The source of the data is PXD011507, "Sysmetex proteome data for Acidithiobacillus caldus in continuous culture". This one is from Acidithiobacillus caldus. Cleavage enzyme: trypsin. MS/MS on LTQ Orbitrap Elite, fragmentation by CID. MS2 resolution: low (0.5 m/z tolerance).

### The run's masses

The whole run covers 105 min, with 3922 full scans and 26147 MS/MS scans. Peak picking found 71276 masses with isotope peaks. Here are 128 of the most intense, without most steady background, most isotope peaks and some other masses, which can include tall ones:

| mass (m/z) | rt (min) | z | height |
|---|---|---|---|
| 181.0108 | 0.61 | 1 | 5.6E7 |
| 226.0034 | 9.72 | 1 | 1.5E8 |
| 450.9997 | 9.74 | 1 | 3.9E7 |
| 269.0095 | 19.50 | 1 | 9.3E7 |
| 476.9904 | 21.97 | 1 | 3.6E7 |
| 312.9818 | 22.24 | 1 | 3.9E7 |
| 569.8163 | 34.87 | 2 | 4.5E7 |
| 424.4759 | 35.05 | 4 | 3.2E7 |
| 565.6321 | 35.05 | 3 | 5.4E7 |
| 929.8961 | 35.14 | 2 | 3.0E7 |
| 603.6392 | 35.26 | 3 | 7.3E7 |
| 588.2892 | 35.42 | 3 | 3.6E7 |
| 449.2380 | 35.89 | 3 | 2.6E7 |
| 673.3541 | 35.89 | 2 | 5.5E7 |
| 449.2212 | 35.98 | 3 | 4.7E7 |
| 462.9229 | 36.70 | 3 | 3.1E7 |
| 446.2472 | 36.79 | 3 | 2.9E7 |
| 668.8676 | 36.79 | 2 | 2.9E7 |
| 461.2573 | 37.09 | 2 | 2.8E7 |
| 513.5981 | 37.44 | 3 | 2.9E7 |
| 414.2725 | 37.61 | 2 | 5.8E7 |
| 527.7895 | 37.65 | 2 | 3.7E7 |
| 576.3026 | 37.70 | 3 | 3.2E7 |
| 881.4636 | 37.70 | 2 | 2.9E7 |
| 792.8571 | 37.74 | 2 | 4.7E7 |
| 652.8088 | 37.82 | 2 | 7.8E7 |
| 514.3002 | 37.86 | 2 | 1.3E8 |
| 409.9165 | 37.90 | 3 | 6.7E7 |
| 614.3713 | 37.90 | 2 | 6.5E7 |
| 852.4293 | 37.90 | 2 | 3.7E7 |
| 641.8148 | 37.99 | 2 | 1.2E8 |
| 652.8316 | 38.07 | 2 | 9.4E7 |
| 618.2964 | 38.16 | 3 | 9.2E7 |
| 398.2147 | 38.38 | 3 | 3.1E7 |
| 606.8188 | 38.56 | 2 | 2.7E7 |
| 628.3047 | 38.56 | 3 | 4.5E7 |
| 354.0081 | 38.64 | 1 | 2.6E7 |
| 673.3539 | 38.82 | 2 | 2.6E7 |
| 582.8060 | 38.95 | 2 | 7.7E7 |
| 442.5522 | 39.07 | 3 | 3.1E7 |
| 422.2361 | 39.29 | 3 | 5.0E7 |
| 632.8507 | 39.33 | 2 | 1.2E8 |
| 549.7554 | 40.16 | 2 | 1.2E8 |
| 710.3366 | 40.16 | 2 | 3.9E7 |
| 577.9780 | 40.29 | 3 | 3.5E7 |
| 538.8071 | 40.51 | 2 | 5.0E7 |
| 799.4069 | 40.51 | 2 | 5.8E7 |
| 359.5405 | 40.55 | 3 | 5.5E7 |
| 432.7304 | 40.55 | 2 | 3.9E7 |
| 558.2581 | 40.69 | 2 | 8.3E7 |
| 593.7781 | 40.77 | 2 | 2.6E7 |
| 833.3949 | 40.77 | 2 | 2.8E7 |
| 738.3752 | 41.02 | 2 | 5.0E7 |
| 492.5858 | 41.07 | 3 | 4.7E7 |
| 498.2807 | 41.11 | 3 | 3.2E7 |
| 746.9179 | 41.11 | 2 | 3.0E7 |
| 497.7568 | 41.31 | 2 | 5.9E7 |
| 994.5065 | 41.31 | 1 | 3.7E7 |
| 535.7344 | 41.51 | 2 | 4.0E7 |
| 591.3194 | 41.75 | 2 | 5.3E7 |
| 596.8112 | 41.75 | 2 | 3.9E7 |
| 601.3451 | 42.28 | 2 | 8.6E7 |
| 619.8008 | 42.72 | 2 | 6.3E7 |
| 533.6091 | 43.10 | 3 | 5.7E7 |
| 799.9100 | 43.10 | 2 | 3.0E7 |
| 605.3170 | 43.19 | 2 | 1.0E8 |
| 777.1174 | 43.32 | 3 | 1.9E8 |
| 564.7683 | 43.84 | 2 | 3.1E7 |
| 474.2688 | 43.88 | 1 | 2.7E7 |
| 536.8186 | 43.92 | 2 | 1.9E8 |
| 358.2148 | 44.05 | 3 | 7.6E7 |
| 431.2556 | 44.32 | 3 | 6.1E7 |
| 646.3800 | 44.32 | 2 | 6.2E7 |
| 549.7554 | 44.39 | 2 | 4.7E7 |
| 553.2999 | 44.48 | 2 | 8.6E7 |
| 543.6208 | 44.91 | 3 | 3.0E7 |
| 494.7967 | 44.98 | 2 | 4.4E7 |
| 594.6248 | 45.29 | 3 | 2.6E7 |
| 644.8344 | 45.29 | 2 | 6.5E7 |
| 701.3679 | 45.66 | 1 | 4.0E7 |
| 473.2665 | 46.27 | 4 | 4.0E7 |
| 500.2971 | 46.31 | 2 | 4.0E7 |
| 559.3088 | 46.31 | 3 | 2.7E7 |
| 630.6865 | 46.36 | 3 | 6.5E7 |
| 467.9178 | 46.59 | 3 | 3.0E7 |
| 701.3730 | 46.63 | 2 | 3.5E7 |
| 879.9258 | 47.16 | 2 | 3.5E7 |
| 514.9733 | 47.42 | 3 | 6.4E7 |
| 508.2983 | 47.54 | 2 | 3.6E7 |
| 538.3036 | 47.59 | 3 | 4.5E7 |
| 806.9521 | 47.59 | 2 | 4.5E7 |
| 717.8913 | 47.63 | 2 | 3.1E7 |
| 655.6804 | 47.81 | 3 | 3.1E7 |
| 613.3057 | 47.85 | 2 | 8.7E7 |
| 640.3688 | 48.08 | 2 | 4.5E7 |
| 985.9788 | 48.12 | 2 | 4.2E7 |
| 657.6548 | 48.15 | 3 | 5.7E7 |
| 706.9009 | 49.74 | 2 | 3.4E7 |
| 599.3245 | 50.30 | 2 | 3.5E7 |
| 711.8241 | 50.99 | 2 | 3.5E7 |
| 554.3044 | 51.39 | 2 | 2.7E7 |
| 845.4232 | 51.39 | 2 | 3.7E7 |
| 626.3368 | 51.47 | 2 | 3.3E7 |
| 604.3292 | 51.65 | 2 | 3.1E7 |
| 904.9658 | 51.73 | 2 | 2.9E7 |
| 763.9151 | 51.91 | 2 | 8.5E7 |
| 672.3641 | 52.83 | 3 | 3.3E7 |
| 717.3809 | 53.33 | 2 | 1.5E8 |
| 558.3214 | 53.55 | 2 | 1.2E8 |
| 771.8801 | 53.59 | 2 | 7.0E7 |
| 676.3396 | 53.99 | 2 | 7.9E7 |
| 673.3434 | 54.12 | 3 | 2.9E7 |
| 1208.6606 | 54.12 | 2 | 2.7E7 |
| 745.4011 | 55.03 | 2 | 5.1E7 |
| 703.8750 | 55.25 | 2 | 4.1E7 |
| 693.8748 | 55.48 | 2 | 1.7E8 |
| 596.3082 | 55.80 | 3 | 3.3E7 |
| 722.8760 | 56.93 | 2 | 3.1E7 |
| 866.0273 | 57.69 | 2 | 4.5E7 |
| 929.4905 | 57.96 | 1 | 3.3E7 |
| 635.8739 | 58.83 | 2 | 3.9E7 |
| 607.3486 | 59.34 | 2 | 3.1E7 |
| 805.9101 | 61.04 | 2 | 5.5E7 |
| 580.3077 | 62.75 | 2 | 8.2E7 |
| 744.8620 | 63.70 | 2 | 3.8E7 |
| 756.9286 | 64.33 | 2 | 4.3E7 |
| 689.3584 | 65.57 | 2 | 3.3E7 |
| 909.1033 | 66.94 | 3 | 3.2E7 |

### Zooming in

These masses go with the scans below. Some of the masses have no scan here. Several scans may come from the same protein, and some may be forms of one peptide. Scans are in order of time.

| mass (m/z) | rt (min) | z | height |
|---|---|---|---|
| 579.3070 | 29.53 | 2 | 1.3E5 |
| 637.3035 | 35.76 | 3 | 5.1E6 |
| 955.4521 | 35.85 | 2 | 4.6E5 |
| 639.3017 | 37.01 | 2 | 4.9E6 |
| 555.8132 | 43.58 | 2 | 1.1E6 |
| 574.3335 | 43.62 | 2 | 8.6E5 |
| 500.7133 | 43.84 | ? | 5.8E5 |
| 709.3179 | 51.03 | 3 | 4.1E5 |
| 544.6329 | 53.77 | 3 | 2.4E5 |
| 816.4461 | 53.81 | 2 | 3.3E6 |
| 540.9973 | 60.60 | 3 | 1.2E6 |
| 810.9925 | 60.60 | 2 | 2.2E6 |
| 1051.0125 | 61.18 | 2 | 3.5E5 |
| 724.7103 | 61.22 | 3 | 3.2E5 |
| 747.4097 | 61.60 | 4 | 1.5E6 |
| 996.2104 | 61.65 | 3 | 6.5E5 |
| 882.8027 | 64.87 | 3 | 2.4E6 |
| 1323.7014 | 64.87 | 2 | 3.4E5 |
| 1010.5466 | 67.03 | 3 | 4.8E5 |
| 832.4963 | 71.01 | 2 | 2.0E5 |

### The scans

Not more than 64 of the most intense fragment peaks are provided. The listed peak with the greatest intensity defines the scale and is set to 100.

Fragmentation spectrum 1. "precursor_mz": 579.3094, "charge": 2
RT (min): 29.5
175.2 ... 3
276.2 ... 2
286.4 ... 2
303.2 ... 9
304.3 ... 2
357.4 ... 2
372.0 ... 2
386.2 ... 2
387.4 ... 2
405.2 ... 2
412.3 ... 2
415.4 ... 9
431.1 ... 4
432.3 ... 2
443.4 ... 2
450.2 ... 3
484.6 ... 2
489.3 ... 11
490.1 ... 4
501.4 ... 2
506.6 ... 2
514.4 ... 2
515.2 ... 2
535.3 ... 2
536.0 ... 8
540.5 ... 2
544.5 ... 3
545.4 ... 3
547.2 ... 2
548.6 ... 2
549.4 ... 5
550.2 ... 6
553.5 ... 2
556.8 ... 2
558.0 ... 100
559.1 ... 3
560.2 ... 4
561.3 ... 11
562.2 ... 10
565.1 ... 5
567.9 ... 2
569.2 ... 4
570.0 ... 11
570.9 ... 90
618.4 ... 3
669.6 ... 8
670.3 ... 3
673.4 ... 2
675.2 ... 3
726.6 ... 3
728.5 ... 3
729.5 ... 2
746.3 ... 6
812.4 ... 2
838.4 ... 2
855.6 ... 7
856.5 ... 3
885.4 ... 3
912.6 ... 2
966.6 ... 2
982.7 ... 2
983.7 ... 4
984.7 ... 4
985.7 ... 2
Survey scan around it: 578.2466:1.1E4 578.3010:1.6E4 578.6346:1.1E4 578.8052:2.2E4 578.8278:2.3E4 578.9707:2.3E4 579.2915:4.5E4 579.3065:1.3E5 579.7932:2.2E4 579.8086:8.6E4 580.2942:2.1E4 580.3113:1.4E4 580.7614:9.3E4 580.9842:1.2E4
Sequence: [+43.0058]-IVRQEGEGAR, probability 85%; none of these, probability 15%
Source protein: Ribosome-recycling factor (frr, A0A1E7YJT3)
Fragment ions: y1 at 175.2, y3 at 303.2, b3 at 412.3, y4-NH3 at 415.4, y5 at 489.3, y5+i at 490.1, y6 at 618.4, b5 at 669.6, b6 at 726.6, y7-H2O at 728.5, y7 at 746.3, b7-NH3 at 838.4, b7 at 855.6, b7+i at 856.5, y8-NH3 at 885.4

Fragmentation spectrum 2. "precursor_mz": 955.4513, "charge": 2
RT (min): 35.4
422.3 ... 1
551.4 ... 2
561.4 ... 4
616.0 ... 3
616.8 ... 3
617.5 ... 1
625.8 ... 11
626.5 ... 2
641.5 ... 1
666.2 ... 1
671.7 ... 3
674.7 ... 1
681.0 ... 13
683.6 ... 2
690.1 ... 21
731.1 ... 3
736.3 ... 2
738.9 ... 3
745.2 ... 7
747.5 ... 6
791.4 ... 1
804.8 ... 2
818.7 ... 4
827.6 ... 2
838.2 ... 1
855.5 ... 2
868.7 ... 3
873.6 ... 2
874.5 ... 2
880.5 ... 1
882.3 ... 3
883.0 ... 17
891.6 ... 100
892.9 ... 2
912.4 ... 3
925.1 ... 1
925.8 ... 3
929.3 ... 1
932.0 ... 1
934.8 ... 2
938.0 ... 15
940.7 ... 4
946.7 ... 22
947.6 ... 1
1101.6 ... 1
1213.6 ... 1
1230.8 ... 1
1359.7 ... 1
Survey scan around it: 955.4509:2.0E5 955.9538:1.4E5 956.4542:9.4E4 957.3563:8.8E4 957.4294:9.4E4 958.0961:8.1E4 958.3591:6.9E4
Sequence: SISEDEGRRAEEEFQK, probability 99%
Source protein: Ribosome-recycling factor (frr, A0A1E7YJT3)
Fragment ions: y3 at 422.3, y10^2 at 625.8, y11-H2O^2 at 681.0, y11^2 at 690.1, y12^2 at 747.5, b8 at 874.5, parent-H2O^2 at 946.7

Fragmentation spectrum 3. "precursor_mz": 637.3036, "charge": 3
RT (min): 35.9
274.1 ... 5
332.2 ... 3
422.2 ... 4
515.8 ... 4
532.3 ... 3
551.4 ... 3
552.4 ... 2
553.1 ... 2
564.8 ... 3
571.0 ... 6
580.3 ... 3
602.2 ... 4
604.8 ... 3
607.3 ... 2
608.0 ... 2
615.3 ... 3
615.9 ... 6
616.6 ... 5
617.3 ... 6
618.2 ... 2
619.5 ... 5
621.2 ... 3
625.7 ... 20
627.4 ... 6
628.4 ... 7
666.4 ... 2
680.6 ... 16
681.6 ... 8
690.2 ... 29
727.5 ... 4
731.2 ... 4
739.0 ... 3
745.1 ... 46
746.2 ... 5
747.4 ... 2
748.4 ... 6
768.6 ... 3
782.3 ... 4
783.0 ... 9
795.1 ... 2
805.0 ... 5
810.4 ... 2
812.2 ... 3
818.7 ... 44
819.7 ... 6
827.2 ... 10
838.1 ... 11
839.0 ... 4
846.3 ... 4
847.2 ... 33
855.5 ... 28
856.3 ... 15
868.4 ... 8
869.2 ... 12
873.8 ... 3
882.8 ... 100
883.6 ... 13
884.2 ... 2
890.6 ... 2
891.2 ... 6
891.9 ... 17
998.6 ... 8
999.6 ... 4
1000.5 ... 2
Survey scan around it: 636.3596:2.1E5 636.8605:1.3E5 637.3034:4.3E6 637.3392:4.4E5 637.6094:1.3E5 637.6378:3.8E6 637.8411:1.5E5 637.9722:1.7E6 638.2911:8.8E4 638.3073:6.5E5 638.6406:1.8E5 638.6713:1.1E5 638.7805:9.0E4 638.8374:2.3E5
The same neutral mass as scan 2, in a different charge state. Recurring here: that scan's y3, y10^2 and y11^2.
Sequence: SISEDEGRRAEEEFQK, probability 99%
Source protein: Ribosome-recycling factor (frr, A0A1E7YJT3)
Fragment ions: y3 at 422.2, b9^2 at 515.8, b5 at 532.3, y10^2 at 625.7, b12^2 at 680.6, y11^2 at 690.2, b13^2 at 745.1, b14^2 at 818.7, y14^2 at 855.5, b15^2 at 882.8

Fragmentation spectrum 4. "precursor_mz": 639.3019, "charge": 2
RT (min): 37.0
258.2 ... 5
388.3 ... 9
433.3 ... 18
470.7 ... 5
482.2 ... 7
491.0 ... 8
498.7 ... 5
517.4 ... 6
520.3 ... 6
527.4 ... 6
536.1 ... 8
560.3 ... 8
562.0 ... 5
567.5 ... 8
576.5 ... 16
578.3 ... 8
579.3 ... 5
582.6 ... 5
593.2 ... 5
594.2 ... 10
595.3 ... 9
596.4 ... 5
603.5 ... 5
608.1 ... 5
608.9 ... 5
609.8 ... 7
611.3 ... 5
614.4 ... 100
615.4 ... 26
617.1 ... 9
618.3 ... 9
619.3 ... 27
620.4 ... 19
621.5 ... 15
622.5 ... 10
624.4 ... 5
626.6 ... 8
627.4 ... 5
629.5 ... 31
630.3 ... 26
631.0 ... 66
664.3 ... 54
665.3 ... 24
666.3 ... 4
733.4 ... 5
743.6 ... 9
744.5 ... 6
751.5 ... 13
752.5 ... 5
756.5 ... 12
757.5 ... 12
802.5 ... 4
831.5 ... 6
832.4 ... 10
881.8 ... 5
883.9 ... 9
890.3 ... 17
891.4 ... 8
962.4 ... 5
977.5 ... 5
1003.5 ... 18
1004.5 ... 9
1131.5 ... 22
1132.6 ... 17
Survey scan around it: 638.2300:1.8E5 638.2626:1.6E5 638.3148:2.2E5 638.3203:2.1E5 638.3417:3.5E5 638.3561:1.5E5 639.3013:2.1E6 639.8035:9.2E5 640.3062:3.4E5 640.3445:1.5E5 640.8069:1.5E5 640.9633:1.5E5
Sequence: [-17.0265]-QWDNHPEIQK, probability 99%
Source protein: Sterol-binding domain protein (BAE27_14455, A0A1E7YTE3)
Fragment ions: y2-NH3 at 258.2, y3 at 388.3, y7^2 at 433.3, y8^2 at 491.0, y4 at 517.4, b4 at 527.4, y5 at 614.4, y5+i at 615.4, b5 at 664.3, b5+i at 665.3, y6 at 751.5, y6+i at 752.5, b7 at 890.3, b7+i at 891.4, b8 at 1003.5, b8+i at 1004.5, b9 at 1131.5, b9+i at 1132.6

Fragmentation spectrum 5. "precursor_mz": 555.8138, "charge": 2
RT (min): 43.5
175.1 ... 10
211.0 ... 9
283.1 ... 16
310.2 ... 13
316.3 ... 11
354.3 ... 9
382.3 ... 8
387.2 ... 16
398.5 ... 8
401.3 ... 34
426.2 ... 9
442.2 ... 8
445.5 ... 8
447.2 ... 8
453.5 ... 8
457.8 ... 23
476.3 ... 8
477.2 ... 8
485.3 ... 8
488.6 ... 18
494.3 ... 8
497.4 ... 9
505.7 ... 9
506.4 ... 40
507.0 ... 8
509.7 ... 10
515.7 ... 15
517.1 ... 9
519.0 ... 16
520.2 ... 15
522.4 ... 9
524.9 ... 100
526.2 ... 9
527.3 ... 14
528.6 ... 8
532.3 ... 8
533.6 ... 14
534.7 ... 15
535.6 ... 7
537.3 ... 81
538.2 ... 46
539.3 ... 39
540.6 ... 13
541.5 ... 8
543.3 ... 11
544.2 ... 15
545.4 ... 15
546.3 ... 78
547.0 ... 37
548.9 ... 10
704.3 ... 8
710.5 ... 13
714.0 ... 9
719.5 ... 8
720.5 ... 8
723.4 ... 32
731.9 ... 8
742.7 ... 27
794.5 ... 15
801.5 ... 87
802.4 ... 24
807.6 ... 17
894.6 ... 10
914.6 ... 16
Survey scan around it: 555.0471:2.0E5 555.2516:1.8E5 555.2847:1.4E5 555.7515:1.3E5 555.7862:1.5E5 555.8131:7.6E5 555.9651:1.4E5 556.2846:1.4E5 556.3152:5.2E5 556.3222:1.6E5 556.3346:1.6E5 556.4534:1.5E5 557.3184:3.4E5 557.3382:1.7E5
Sequence: VPLPALSEER, probability 99%
Source protein: Ribosome-recycling factor (frr, A0A1E7YJT3)
Fragment ions: y1 at 175.1, b3 at 310.2, y7^2 at 401.3, y8^2 at 457.8, y9^2 at 506.4, parent-H2O^2 at 547.0, y6 at 704.3, y7 at 801.5, y7+i at 802.4, b8 at 807.6, y8 at 914.6

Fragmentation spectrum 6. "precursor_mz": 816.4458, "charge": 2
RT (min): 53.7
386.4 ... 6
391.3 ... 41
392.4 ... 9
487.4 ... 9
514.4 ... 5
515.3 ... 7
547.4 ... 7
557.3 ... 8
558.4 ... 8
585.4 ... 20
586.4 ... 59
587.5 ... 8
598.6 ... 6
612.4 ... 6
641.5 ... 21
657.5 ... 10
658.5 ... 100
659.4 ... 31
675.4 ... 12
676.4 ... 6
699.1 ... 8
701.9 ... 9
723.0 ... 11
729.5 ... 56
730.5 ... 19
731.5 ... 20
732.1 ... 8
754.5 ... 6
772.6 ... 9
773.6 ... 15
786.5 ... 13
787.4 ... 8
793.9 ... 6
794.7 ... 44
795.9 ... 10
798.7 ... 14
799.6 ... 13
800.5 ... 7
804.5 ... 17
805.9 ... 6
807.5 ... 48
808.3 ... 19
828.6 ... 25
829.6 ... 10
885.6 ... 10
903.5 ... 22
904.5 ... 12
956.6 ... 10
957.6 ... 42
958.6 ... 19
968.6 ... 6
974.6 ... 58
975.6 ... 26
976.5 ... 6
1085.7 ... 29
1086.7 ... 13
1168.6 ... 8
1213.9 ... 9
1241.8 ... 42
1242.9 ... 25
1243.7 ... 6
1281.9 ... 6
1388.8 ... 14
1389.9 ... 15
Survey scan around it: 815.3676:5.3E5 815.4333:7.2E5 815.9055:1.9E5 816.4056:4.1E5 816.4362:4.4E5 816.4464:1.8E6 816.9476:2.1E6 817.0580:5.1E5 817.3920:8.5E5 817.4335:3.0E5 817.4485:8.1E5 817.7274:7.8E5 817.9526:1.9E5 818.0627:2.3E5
Sequence: AVFTQQEVAPAVFPK, probability 99%
Source protein: Aspartate-semialdehyde dehydrogenase (asd, A0A1E7YRC7)
Fragment ions: y3 at 391.3, y3+i at 392.4, b5 at 547.4, y11-H2O^2 at 598.6, y6-NH3 at 641.5, y6 at 658.5, y6+i at 659.4, b6 at 675.4, b6+i at 676.4, y7 at 729.5, y7+i at 730.5, y13^2 at 731.5, b7-H2O at 786.5, b7 at 804.5, parent-H2O^2 at 807.5, y8 at 828.6, y8+i at 829.6, b8-H2O at 885.6, b8 at 903.5, b8+i at 904.5, b9-H2O at 956.6, y9 at 957.6, y9+i at 958.6, b9 at 974.6, b9+i at 975.6, y10 at 1085.7, y10+i at 1086.7, b12 at 1241.8, b12+i at 1242.9, b13 at 1388.8, b13+i at 1389.9

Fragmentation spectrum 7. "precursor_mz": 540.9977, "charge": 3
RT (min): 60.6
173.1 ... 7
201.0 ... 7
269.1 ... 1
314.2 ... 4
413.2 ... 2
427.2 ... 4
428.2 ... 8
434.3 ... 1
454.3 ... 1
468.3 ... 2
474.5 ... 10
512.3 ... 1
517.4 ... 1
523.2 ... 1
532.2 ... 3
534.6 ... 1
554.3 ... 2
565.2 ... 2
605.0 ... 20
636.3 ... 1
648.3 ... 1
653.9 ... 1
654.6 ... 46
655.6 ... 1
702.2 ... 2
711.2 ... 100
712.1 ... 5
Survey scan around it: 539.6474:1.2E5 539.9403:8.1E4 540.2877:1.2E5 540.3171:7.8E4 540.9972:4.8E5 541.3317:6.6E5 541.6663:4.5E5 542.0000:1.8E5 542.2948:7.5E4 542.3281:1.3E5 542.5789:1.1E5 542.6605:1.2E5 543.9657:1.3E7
Sequence: SLLVTPWEKPLIPK, probability 90%
Source protein: Ribosome-recycling factor (frr, A0A1E7YJT3)
Fragment ions: a2 at 173.1, b2 at 201.0, b3 at 314.2, b4 at 413.2, y12^3 at 474.5, y10^2 at 605.0, y11^2 at 654.6, y12^2 at 711.2

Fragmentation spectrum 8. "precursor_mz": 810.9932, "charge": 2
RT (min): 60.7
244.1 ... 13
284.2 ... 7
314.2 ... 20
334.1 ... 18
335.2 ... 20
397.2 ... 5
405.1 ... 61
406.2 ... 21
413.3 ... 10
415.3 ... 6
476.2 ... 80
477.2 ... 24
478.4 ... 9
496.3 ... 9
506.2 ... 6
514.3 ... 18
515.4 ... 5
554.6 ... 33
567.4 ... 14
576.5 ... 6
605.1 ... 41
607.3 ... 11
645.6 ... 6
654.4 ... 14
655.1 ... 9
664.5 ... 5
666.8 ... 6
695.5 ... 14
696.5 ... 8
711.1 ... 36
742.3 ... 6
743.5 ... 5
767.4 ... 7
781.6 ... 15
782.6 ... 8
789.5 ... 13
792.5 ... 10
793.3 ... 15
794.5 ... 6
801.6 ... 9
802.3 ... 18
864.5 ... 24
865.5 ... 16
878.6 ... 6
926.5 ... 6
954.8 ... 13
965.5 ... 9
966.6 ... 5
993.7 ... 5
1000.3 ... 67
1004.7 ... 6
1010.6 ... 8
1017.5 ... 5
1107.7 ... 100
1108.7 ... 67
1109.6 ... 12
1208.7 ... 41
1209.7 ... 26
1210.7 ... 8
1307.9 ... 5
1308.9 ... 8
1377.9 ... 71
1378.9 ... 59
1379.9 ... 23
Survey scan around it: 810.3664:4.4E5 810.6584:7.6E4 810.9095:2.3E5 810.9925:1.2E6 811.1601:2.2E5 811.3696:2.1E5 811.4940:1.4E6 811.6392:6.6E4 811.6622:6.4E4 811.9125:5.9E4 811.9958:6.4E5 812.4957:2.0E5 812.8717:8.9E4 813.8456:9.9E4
The same neutral mass as scan 7, at another charge and at about the same time. Recurring here: that scan's b3, b4, y10^2, y11^2 and y12^2.
Sequence: SLLVTPWEKPLIPK, probability 99%
Source protein: Ribosome-recycling factor (frr, A0A1E7YJT3)
Fragment ions: y2 at 244.1, b3 at 314.2, b4 at 413.3, b5-H2O at 496.3, b5 at 514.3, b5+i at 515.4, y9^2 at 554.6, y5 at 567.4, b10^2 at 576.5, y10^2 at 605.1, y11^2 at 654.4, y6 at 695.5, y6+i at 696.5, y12^2 at 711.1, y13^2 at 767.4, parent-H2O^2 at 802.3, b8 at 926.5, y8-NH3 at 993.7, y8 at 1010.6, y9 at 1107.7, y9+i at 1108.7, y10 at 1208.7, y10+i at 1209.7, y11 at 1307.9, b12 at 1377.9, b12+i at 1378.9

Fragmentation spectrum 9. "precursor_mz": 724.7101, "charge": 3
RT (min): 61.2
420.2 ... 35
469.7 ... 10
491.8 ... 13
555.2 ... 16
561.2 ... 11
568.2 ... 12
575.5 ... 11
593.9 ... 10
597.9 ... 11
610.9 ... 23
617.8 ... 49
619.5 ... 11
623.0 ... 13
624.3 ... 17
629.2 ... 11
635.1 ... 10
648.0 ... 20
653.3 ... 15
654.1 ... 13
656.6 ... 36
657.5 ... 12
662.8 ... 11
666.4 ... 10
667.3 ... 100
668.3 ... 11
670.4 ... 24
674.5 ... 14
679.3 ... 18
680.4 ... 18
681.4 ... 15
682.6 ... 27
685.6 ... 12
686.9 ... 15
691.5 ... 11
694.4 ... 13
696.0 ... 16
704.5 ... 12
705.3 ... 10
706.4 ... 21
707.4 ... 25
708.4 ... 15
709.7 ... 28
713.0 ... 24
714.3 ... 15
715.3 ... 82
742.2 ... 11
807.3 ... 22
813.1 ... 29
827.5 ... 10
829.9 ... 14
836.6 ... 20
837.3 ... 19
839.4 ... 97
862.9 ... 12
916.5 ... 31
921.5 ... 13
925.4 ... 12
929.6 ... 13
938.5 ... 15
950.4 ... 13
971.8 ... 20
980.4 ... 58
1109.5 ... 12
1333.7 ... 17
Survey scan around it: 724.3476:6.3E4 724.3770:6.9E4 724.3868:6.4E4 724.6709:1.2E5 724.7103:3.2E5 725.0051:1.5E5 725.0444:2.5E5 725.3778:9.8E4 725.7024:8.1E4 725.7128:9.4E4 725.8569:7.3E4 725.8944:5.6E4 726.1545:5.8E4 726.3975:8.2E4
Sequence: FRYDDDIPLVVPEVNPQR, probability 90%
Source protein: Aspartate-semialdehyde dehydrogenase (asd, A0A1E7YRC7)
Fragment ions: y7^2 at 420.2, b9^2 at 568.2, b10^2 at 617.8, y11^2 at 624.3, b11^2 at 667.3, b5-H2O at 679.3, b14^2 at 829.9, y7 at 839.4, y8-NH3 at 921.5, b7 at 925.4, y8 at 938.5, b11 at 1333.7

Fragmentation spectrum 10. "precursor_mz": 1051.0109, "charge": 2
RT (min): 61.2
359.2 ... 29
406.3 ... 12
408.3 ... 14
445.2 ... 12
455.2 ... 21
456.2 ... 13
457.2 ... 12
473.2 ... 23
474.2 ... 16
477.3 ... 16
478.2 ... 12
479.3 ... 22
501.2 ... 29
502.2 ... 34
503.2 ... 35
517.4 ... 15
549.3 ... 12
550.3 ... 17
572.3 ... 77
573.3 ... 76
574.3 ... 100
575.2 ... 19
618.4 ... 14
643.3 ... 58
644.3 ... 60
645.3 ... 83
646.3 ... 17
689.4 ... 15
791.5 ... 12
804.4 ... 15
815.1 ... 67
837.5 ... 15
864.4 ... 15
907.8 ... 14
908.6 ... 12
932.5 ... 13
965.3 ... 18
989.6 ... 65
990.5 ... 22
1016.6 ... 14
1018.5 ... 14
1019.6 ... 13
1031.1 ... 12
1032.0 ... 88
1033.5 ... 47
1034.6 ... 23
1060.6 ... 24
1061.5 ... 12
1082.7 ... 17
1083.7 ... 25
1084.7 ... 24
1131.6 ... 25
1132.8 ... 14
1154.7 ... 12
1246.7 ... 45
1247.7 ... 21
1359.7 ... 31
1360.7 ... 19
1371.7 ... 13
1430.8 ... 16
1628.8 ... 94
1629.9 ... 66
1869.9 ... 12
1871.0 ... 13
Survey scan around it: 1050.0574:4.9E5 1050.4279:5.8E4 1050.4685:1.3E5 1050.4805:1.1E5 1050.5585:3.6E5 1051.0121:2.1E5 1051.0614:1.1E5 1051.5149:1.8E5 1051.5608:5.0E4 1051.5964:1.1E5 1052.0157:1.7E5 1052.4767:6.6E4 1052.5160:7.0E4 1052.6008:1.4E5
Sequence: TAGGWPTALDAAGQDATWVGR, probability 99%
Source protein: Aspartate-semialdehyde dehydrogenase (asd, A0A1E7YRC7)
Fragment ions: a5 at 445.2, b5-H2O at 455.2, b5 at 473.2, y4 at 517.4, y5 at 618.4, a7 at 643.3, y6 at 689.4, y7 at 804.4, y16^2 at 815.1, b9-H2O at 837.5, y8 at 932.5, y19^2 at 965.3, y9 at 989.6, y9+i at 990.5, y10 at 1060.6, y10+i at 1061.5, y11 at 1131.6, y11+i at 1132.8, y12 at 1246.7, y12+i at 1247.7, y13 at 1359.7, y13+i at 1360.7, y14 at 1430.8, y16 at 1628.8, y16+i at 1629.9, b19 at 1869.9, b19+i at 1871.0

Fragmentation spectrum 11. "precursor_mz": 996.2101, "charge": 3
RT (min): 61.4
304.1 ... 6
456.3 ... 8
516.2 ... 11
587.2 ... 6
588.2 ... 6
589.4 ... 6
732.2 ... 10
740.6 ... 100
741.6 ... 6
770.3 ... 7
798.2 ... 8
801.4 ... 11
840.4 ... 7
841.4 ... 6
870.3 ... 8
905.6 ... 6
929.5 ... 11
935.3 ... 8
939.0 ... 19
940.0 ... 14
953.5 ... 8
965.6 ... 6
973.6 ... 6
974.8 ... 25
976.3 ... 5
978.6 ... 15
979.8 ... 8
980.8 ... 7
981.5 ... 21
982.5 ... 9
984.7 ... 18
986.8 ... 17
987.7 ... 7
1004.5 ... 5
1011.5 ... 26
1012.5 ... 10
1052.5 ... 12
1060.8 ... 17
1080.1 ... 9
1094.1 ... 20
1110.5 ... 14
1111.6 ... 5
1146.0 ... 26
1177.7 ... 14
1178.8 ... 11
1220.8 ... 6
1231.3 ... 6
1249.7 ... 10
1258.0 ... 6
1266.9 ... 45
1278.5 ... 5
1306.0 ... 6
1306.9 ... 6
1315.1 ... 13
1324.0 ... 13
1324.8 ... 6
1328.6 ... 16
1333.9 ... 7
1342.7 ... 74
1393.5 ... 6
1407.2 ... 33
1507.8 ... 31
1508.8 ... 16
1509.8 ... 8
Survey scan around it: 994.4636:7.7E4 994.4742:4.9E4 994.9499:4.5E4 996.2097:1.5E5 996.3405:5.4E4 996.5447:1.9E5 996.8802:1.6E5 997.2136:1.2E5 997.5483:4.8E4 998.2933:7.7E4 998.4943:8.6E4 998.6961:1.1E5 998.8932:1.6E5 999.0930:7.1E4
Sequence: AIRDAGLGLNPVAGSDNVRVPLPALSEER, probability 99%
Source protein: Ribosome-recycling factor (frr, A0A1E7YJT3)
Fragment ions: y2 at 304.1, b4 at 456.3, y13^2 at 740.6, y14^2 at 798.2, y7 at 801.4, y16^2 at 870.3, y17^2 at 905.6, b19^2 at 939.0, a10 at 953.5, b10 at 981.5, b10+i at 982.5, y9 at 1011.5, y9+i at 1012.5, y20^2 at 1060.8, b22^2 at 1094.1, y10 at 1110.5, y10+i at 1111.6, y22^2 at 1146.0, b12 or b24^2 at 1177.7, a13 at 1220.8, y11-NH3 at 1249.7, y26^2 at 1324.0, b27^2 at 1342.7, b28^2 at 1407.2, b16 at 1507.8, b16+i at 1508.8

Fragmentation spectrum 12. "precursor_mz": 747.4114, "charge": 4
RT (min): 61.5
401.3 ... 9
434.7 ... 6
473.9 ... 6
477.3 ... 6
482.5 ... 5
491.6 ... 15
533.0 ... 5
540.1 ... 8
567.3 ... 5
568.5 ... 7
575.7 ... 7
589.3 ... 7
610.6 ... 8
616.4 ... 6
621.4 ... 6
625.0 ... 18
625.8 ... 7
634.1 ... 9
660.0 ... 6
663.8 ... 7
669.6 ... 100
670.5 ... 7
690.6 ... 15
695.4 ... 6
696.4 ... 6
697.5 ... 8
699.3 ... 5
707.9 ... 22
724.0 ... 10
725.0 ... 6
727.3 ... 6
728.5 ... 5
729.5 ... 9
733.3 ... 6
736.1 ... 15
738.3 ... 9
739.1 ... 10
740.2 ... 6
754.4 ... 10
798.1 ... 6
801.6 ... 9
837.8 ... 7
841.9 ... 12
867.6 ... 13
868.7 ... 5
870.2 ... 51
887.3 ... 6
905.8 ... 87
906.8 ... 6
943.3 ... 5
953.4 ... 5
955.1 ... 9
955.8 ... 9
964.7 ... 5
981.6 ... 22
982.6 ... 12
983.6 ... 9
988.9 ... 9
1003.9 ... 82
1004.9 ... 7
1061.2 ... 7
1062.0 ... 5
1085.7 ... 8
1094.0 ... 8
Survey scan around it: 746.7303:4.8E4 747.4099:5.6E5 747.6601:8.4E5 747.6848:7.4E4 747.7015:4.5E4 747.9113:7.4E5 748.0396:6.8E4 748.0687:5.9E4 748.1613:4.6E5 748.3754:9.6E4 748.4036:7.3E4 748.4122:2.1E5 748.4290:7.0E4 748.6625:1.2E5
Same neutral mass as scan 11, at another charge and at about the same time. The peaks in common include that scan's b10, y7, y14^2, y16^2 and y17^2.
Sequence: AIRDAGLGLNPVAGSDNVRVPLPALSEER, probability 90%
Source protein: Ribosome-recycling factor (frr, A0A1E7YJT3)
Fragment ions: y7^2 at 401.3, b10^2 at 491.6, b11^2 at 540.1, b13^2 at 625.0, y11^2 at 634.1, y19^3 at 669.6, b7 at 697.5, b8 or b16^2 at 754.4, y14^2 at 798.1, y7 at 801.6, y15^2 at 841.9, b9 at 867.6, b9+i at 868.7, y16^2 at 870.2, y17^2 at 905.8, y18^2 at 955.1, b10 at 981.6, b10+i at 982.6, b20^2 at 988.9, y19^2 at 1003.9

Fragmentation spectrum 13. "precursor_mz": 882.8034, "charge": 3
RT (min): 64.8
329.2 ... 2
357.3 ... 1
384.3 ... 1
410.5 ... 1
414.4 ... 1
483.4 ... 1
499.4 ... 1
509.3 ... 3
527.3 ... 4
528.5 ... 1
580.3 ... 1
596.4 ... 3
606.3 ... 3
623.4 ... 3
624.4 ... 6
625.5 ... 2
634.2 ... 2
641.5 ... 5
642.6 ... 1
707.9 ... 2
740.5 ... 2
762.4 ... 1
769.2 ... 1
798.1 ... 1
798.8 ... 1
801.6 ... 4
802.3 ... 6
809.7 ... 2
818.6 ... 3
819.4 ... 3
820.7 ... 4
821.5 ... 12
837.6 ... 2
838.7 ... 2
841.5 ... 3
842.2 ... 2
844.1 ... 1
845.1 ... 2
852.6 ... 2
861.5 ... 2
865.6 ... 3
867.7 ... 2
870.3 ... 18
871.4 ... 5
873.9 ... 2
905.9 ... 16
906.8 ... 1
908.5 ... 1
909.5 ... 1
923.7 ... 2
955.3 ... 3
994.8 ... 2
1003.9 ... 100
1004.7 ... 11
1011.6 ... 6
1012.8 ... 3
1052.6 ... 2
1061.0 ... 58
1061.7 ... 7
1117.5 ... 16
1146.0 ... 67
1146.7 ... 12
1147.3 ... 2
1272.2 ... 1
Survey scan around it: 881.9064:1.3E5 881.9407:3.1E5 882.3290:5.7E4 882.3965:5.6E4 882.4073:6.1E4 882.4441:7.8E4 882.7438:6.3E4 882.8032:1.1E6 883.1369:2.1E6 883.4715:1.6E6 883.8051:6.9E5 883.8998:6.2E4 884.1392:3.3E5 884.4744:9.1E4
Compared with scan 11, this peptide measures about 340.22 Da lighter. Recurring here: that scan's y7, y9, y13^2, y16^2, y17^2, y20^2 and y22^2.
Sequence: DAGLGLNPVAGSDNVRVPLPALSEER, probability 99%
Source protein: Ribosome-recycling factor (frr, A0A1E7YJT3)
Fragment ions: b6-H2O at 509.3, b6 at 527.3, b6+i at 528.5, b7-H2O at 623.4, b7-NH3 at 624.4, b7-NH3+i at 625.5, y11^2 at 634.2, y13^2 at 740.5, y7 at 801.6, b17^2 at 818.6, y15^2 at 841.5, y16^2 at 870.3, y17^2 at 905.9, y18^2 at 955.3, y19^2 at 1003.9, y9 at 1011.6, y9+i at 1012.8, y20^2 at 1061.0, y21^2 at 1117.5, y22^2 at 1146.0

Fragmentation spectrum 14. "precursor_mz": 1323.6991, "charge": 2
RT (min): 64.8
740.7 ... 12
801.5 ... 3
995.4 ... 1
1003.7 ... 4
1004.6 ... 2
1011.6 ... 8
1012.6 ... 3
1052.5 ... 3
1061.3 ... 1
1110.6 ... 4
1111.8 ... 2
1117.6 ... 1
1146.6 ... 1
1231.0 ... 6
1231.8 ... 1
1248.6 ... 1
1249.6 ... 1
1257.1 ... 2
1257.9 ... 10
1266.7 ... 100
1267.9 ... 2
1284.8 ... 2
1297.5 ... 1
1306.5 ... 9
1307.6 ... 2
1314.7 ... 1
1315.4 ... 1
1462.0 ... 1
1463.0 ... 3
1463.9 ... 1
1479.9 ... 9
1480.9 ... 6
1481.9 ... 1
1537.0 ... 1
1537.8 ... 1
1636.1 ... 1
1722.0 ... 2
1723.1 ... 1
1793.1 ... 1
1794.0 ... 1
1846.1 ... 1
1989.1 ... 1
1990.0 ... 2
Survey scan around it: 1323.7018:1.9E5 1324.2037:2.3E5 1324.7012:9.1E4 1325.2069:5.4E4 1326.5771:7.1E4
Same neutral mass as scan 13, at another charge and at about the same time. The peaks in common include that scan's y7, y9, y13^2 and y19^2.
Sequence: DAGLGLNPVAGSDNVRVPLPALSEER, probability 90%
Source protein: Ribosome-recycling factor (frr, A0A1E7YJT3)
Fragment ions: y13^2 at 740.7, y7 at 801.5, y19^2 at 1003.7, y9 at 1011.6, y9+i at 1012.6, b12 at 1052.5, y10 at 1110.6, y10+i at 1111.8, y24^2 at 1231.0, y11 at 1266.7, y13-NH3 at 1463.0, y13-NH3+i at 1463.9, y13 at 1479.9, y13+i at 1480.9

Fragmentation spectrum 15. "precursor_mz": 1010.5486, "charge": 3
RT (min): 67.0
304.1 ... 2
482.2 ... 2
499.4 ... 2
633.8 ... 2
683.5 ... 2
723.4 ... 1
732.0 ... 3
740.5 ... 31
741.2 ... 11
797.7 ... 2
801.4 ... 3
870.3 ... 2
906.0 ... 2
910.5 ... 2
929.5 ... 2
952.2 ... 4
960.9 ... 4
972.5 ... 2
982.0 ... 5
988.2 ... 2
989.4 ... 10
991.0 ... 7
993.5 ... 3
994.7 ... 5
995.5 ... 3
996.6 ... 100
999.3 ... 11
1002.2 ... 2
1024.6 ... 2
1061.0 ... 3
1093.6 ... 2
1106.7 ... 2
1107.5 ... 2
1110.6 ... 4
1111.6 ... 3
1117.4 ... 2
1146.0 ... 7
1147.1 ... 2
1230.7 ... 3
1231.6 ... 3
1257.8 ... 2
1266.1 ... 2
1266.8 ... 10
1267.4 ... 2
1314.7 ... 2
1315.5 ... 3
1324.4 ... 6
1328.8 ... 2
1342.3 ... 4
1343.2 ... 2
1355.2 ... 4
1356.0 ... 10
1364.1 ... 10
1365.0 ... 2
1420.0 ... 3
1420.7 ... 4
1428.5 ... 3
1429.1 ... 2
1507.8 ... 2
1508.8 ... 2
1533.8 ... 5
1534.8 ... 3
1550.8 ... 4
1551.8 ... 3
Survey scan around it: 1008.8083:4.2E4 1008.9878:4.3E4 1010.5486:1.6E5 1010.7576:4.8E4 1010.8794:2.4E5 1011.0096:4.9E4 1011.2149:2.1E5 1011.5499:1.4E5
Relative to scan 12, this peptide measures about 43.01 Da heavier. Shared peaks include that scan's y7 and y16^2. Moved by the same mass: that scan's b7 to 740.5, b9 to 910.5, b10 to 1024.6.
Sequence: [+43.0058]-AIRDAGLGLNPVAGSDNVRVPLPALSEER, probability 85%; none of these, probability 15%
Source protein: Ribosome-recycling factor (frr, A0A1E7YJT3)
Fragment ions: b4-NH3 at 482.2, b4 at 499.4, b7 at 740.5, y7 at 801.4, y16^2 at 870.3, b9 at 910.5, y9-H2O at 993.5, a10 at 996.6, b10 at 1024.6, y10 at 1110.6, y10+i at 1111.6, y21^2 at 1117.4, y24^2 at 1230.7, y11 at 1266.8, b27^2 at 1364.1, b28^2 at 1428.5, b16-NH3 at 1533.8, b16-NH3+i at 1534.8, b16 at 1550.8, b16+i at 1551.8

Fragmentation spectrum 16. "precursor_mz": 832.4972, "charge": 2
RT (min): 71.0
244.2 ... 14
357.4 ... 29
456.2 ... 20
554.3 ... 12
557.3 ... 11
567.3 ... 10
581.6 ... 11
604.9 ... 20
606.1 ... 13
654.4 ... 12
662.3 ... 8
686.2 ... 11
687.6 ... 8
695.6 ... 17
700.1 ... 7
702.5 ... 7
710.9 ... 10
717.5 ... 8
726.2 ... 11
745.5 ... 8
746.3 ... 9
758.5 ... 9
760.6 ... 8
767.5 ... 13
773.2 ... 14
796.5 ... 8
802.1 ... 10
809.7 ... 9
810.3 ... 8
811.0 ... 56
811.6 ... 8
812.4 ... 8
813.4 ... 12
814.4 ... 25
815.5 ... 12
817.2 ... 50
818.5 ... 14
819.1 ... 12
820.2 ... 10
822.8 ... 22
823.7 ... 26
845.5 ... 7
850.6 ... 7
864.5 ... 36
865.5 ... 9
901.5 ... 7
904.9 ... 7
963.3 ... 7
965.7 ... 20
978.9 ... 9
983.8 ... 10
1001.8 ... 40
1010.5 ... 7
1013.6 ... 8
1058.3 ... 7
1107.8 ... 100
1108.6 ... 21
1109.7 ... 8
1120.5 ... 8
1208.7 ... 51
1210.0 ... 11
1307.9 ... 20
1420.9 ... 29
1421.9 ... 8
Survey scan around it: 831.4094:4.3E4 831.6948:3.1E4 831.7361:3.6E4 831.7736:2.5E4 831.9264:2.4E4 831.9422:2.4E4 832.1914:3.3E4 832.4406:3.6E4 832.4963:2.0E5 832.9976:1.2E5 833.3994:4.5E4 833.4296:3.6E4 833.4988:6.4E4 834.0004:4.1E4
Compared with scan 8, the neutral mass is about 43.01 Da heavier. Recurring here: that scan's y5, y6, y9, y10, y10^2 and y13^2. Shifted by that mass: that scan's b4 to 456.2, b5 to 557.3.
Sequence: [+43.0058]-SLLVTPWEKPLIPK, probability 85%; none of these, probability 15%
Source protein: Ribosome-recycling factor (frr, A0A1E7YJT3)
Fragment ions: b2 or y2 at 244.2, y3 or b3 at 357.4, b4 at 456.2, b5 at 557.3, y5 at 567.3, y10^2 at 604.9, y6 at 695.6, y13^2 at 767.5, parent-H2O^2 at 823.7, y9 at 1107.8, y9+i at 1108.6, y10 at 1208.7, y11 or b11 at 1307.9, y12 or b12 at 1420.9

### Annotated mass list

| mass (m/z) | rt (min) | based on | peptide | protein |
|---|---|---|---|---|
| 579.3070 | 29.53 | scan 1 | [+43.0058]-IVRQEGEGAR | frr |
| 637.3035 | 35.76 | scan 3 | SISEDEGRRAEEEFQK | frr |
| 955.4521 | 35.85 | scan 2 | SISEDEGRRAEEEFQK | frr |
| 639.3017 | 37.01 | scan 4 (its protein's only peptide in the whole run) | [-17.0265]-QWDNHPEIQK | Sterol-binding domain protein (A0A1E7YTE3) (rests on one peptide) |
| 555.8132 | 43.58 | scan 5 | VPLPALSEER | frr |
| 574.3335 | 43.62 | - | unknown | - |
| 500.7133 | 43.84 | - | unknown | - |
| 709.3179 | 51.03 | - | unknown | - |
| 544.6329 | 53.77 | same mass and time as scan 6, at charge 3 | AVFTQQEVAPAVFPK | asd |
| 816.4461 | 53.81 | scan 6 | AVFTQQEVAPAVFPK | asd |
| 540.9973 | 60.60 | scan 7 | SLLVTPWEKPLIPK | frr |
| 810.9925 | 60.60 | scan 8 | SLLVTPWEKPLIPK | frr |
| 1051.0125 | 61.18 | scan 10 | TAGGWPTALDAAGQDATWVGR | asd |
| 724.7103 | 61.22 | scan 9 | FRYDDDIPLVVPEVNPQR | asd |
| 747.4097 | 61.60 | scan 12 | AIRDAGLGLNPVAGSDNVRVPLPALSEER | frr |
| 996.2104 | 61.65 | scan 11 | AIRDAGLGLNPVAGSDNVRVPLPALSEER | frr |
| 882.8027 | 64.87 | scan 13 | DAGLGLNPVAGSDNVRVPLPALSEER | frr |
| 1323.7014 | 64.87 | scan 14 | DAGLGLNPVAGSDNVRVPLPALSEER | frr |
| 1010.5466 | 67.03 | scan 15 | [+43.0058]-AIRDAGLGLNPVAGSDNVRVPLPALSEER | frr |
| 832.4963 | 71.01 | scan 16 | [+43.0058]-SLLVTPWEKPLIPK | frr |

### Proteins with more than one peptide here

- Scans 1, 2, 3, 5, 7, 8, 11, 12, 13, 14, 15 and 16: 6 peptides of Ribosome-recycling factor (frr, A0A1E7YJT3). These scans cover residues 65-78, 82-110, 117-126 and 148-163 of its 186 residues.
- Scans 6, 9 and 10: 3 peptides of Aspartate-semialdehyde dehydrogenase (asd, A0A1E7YRC7). These scans cover residues 101-118, 179-193 and 280-300 of its 340 residues.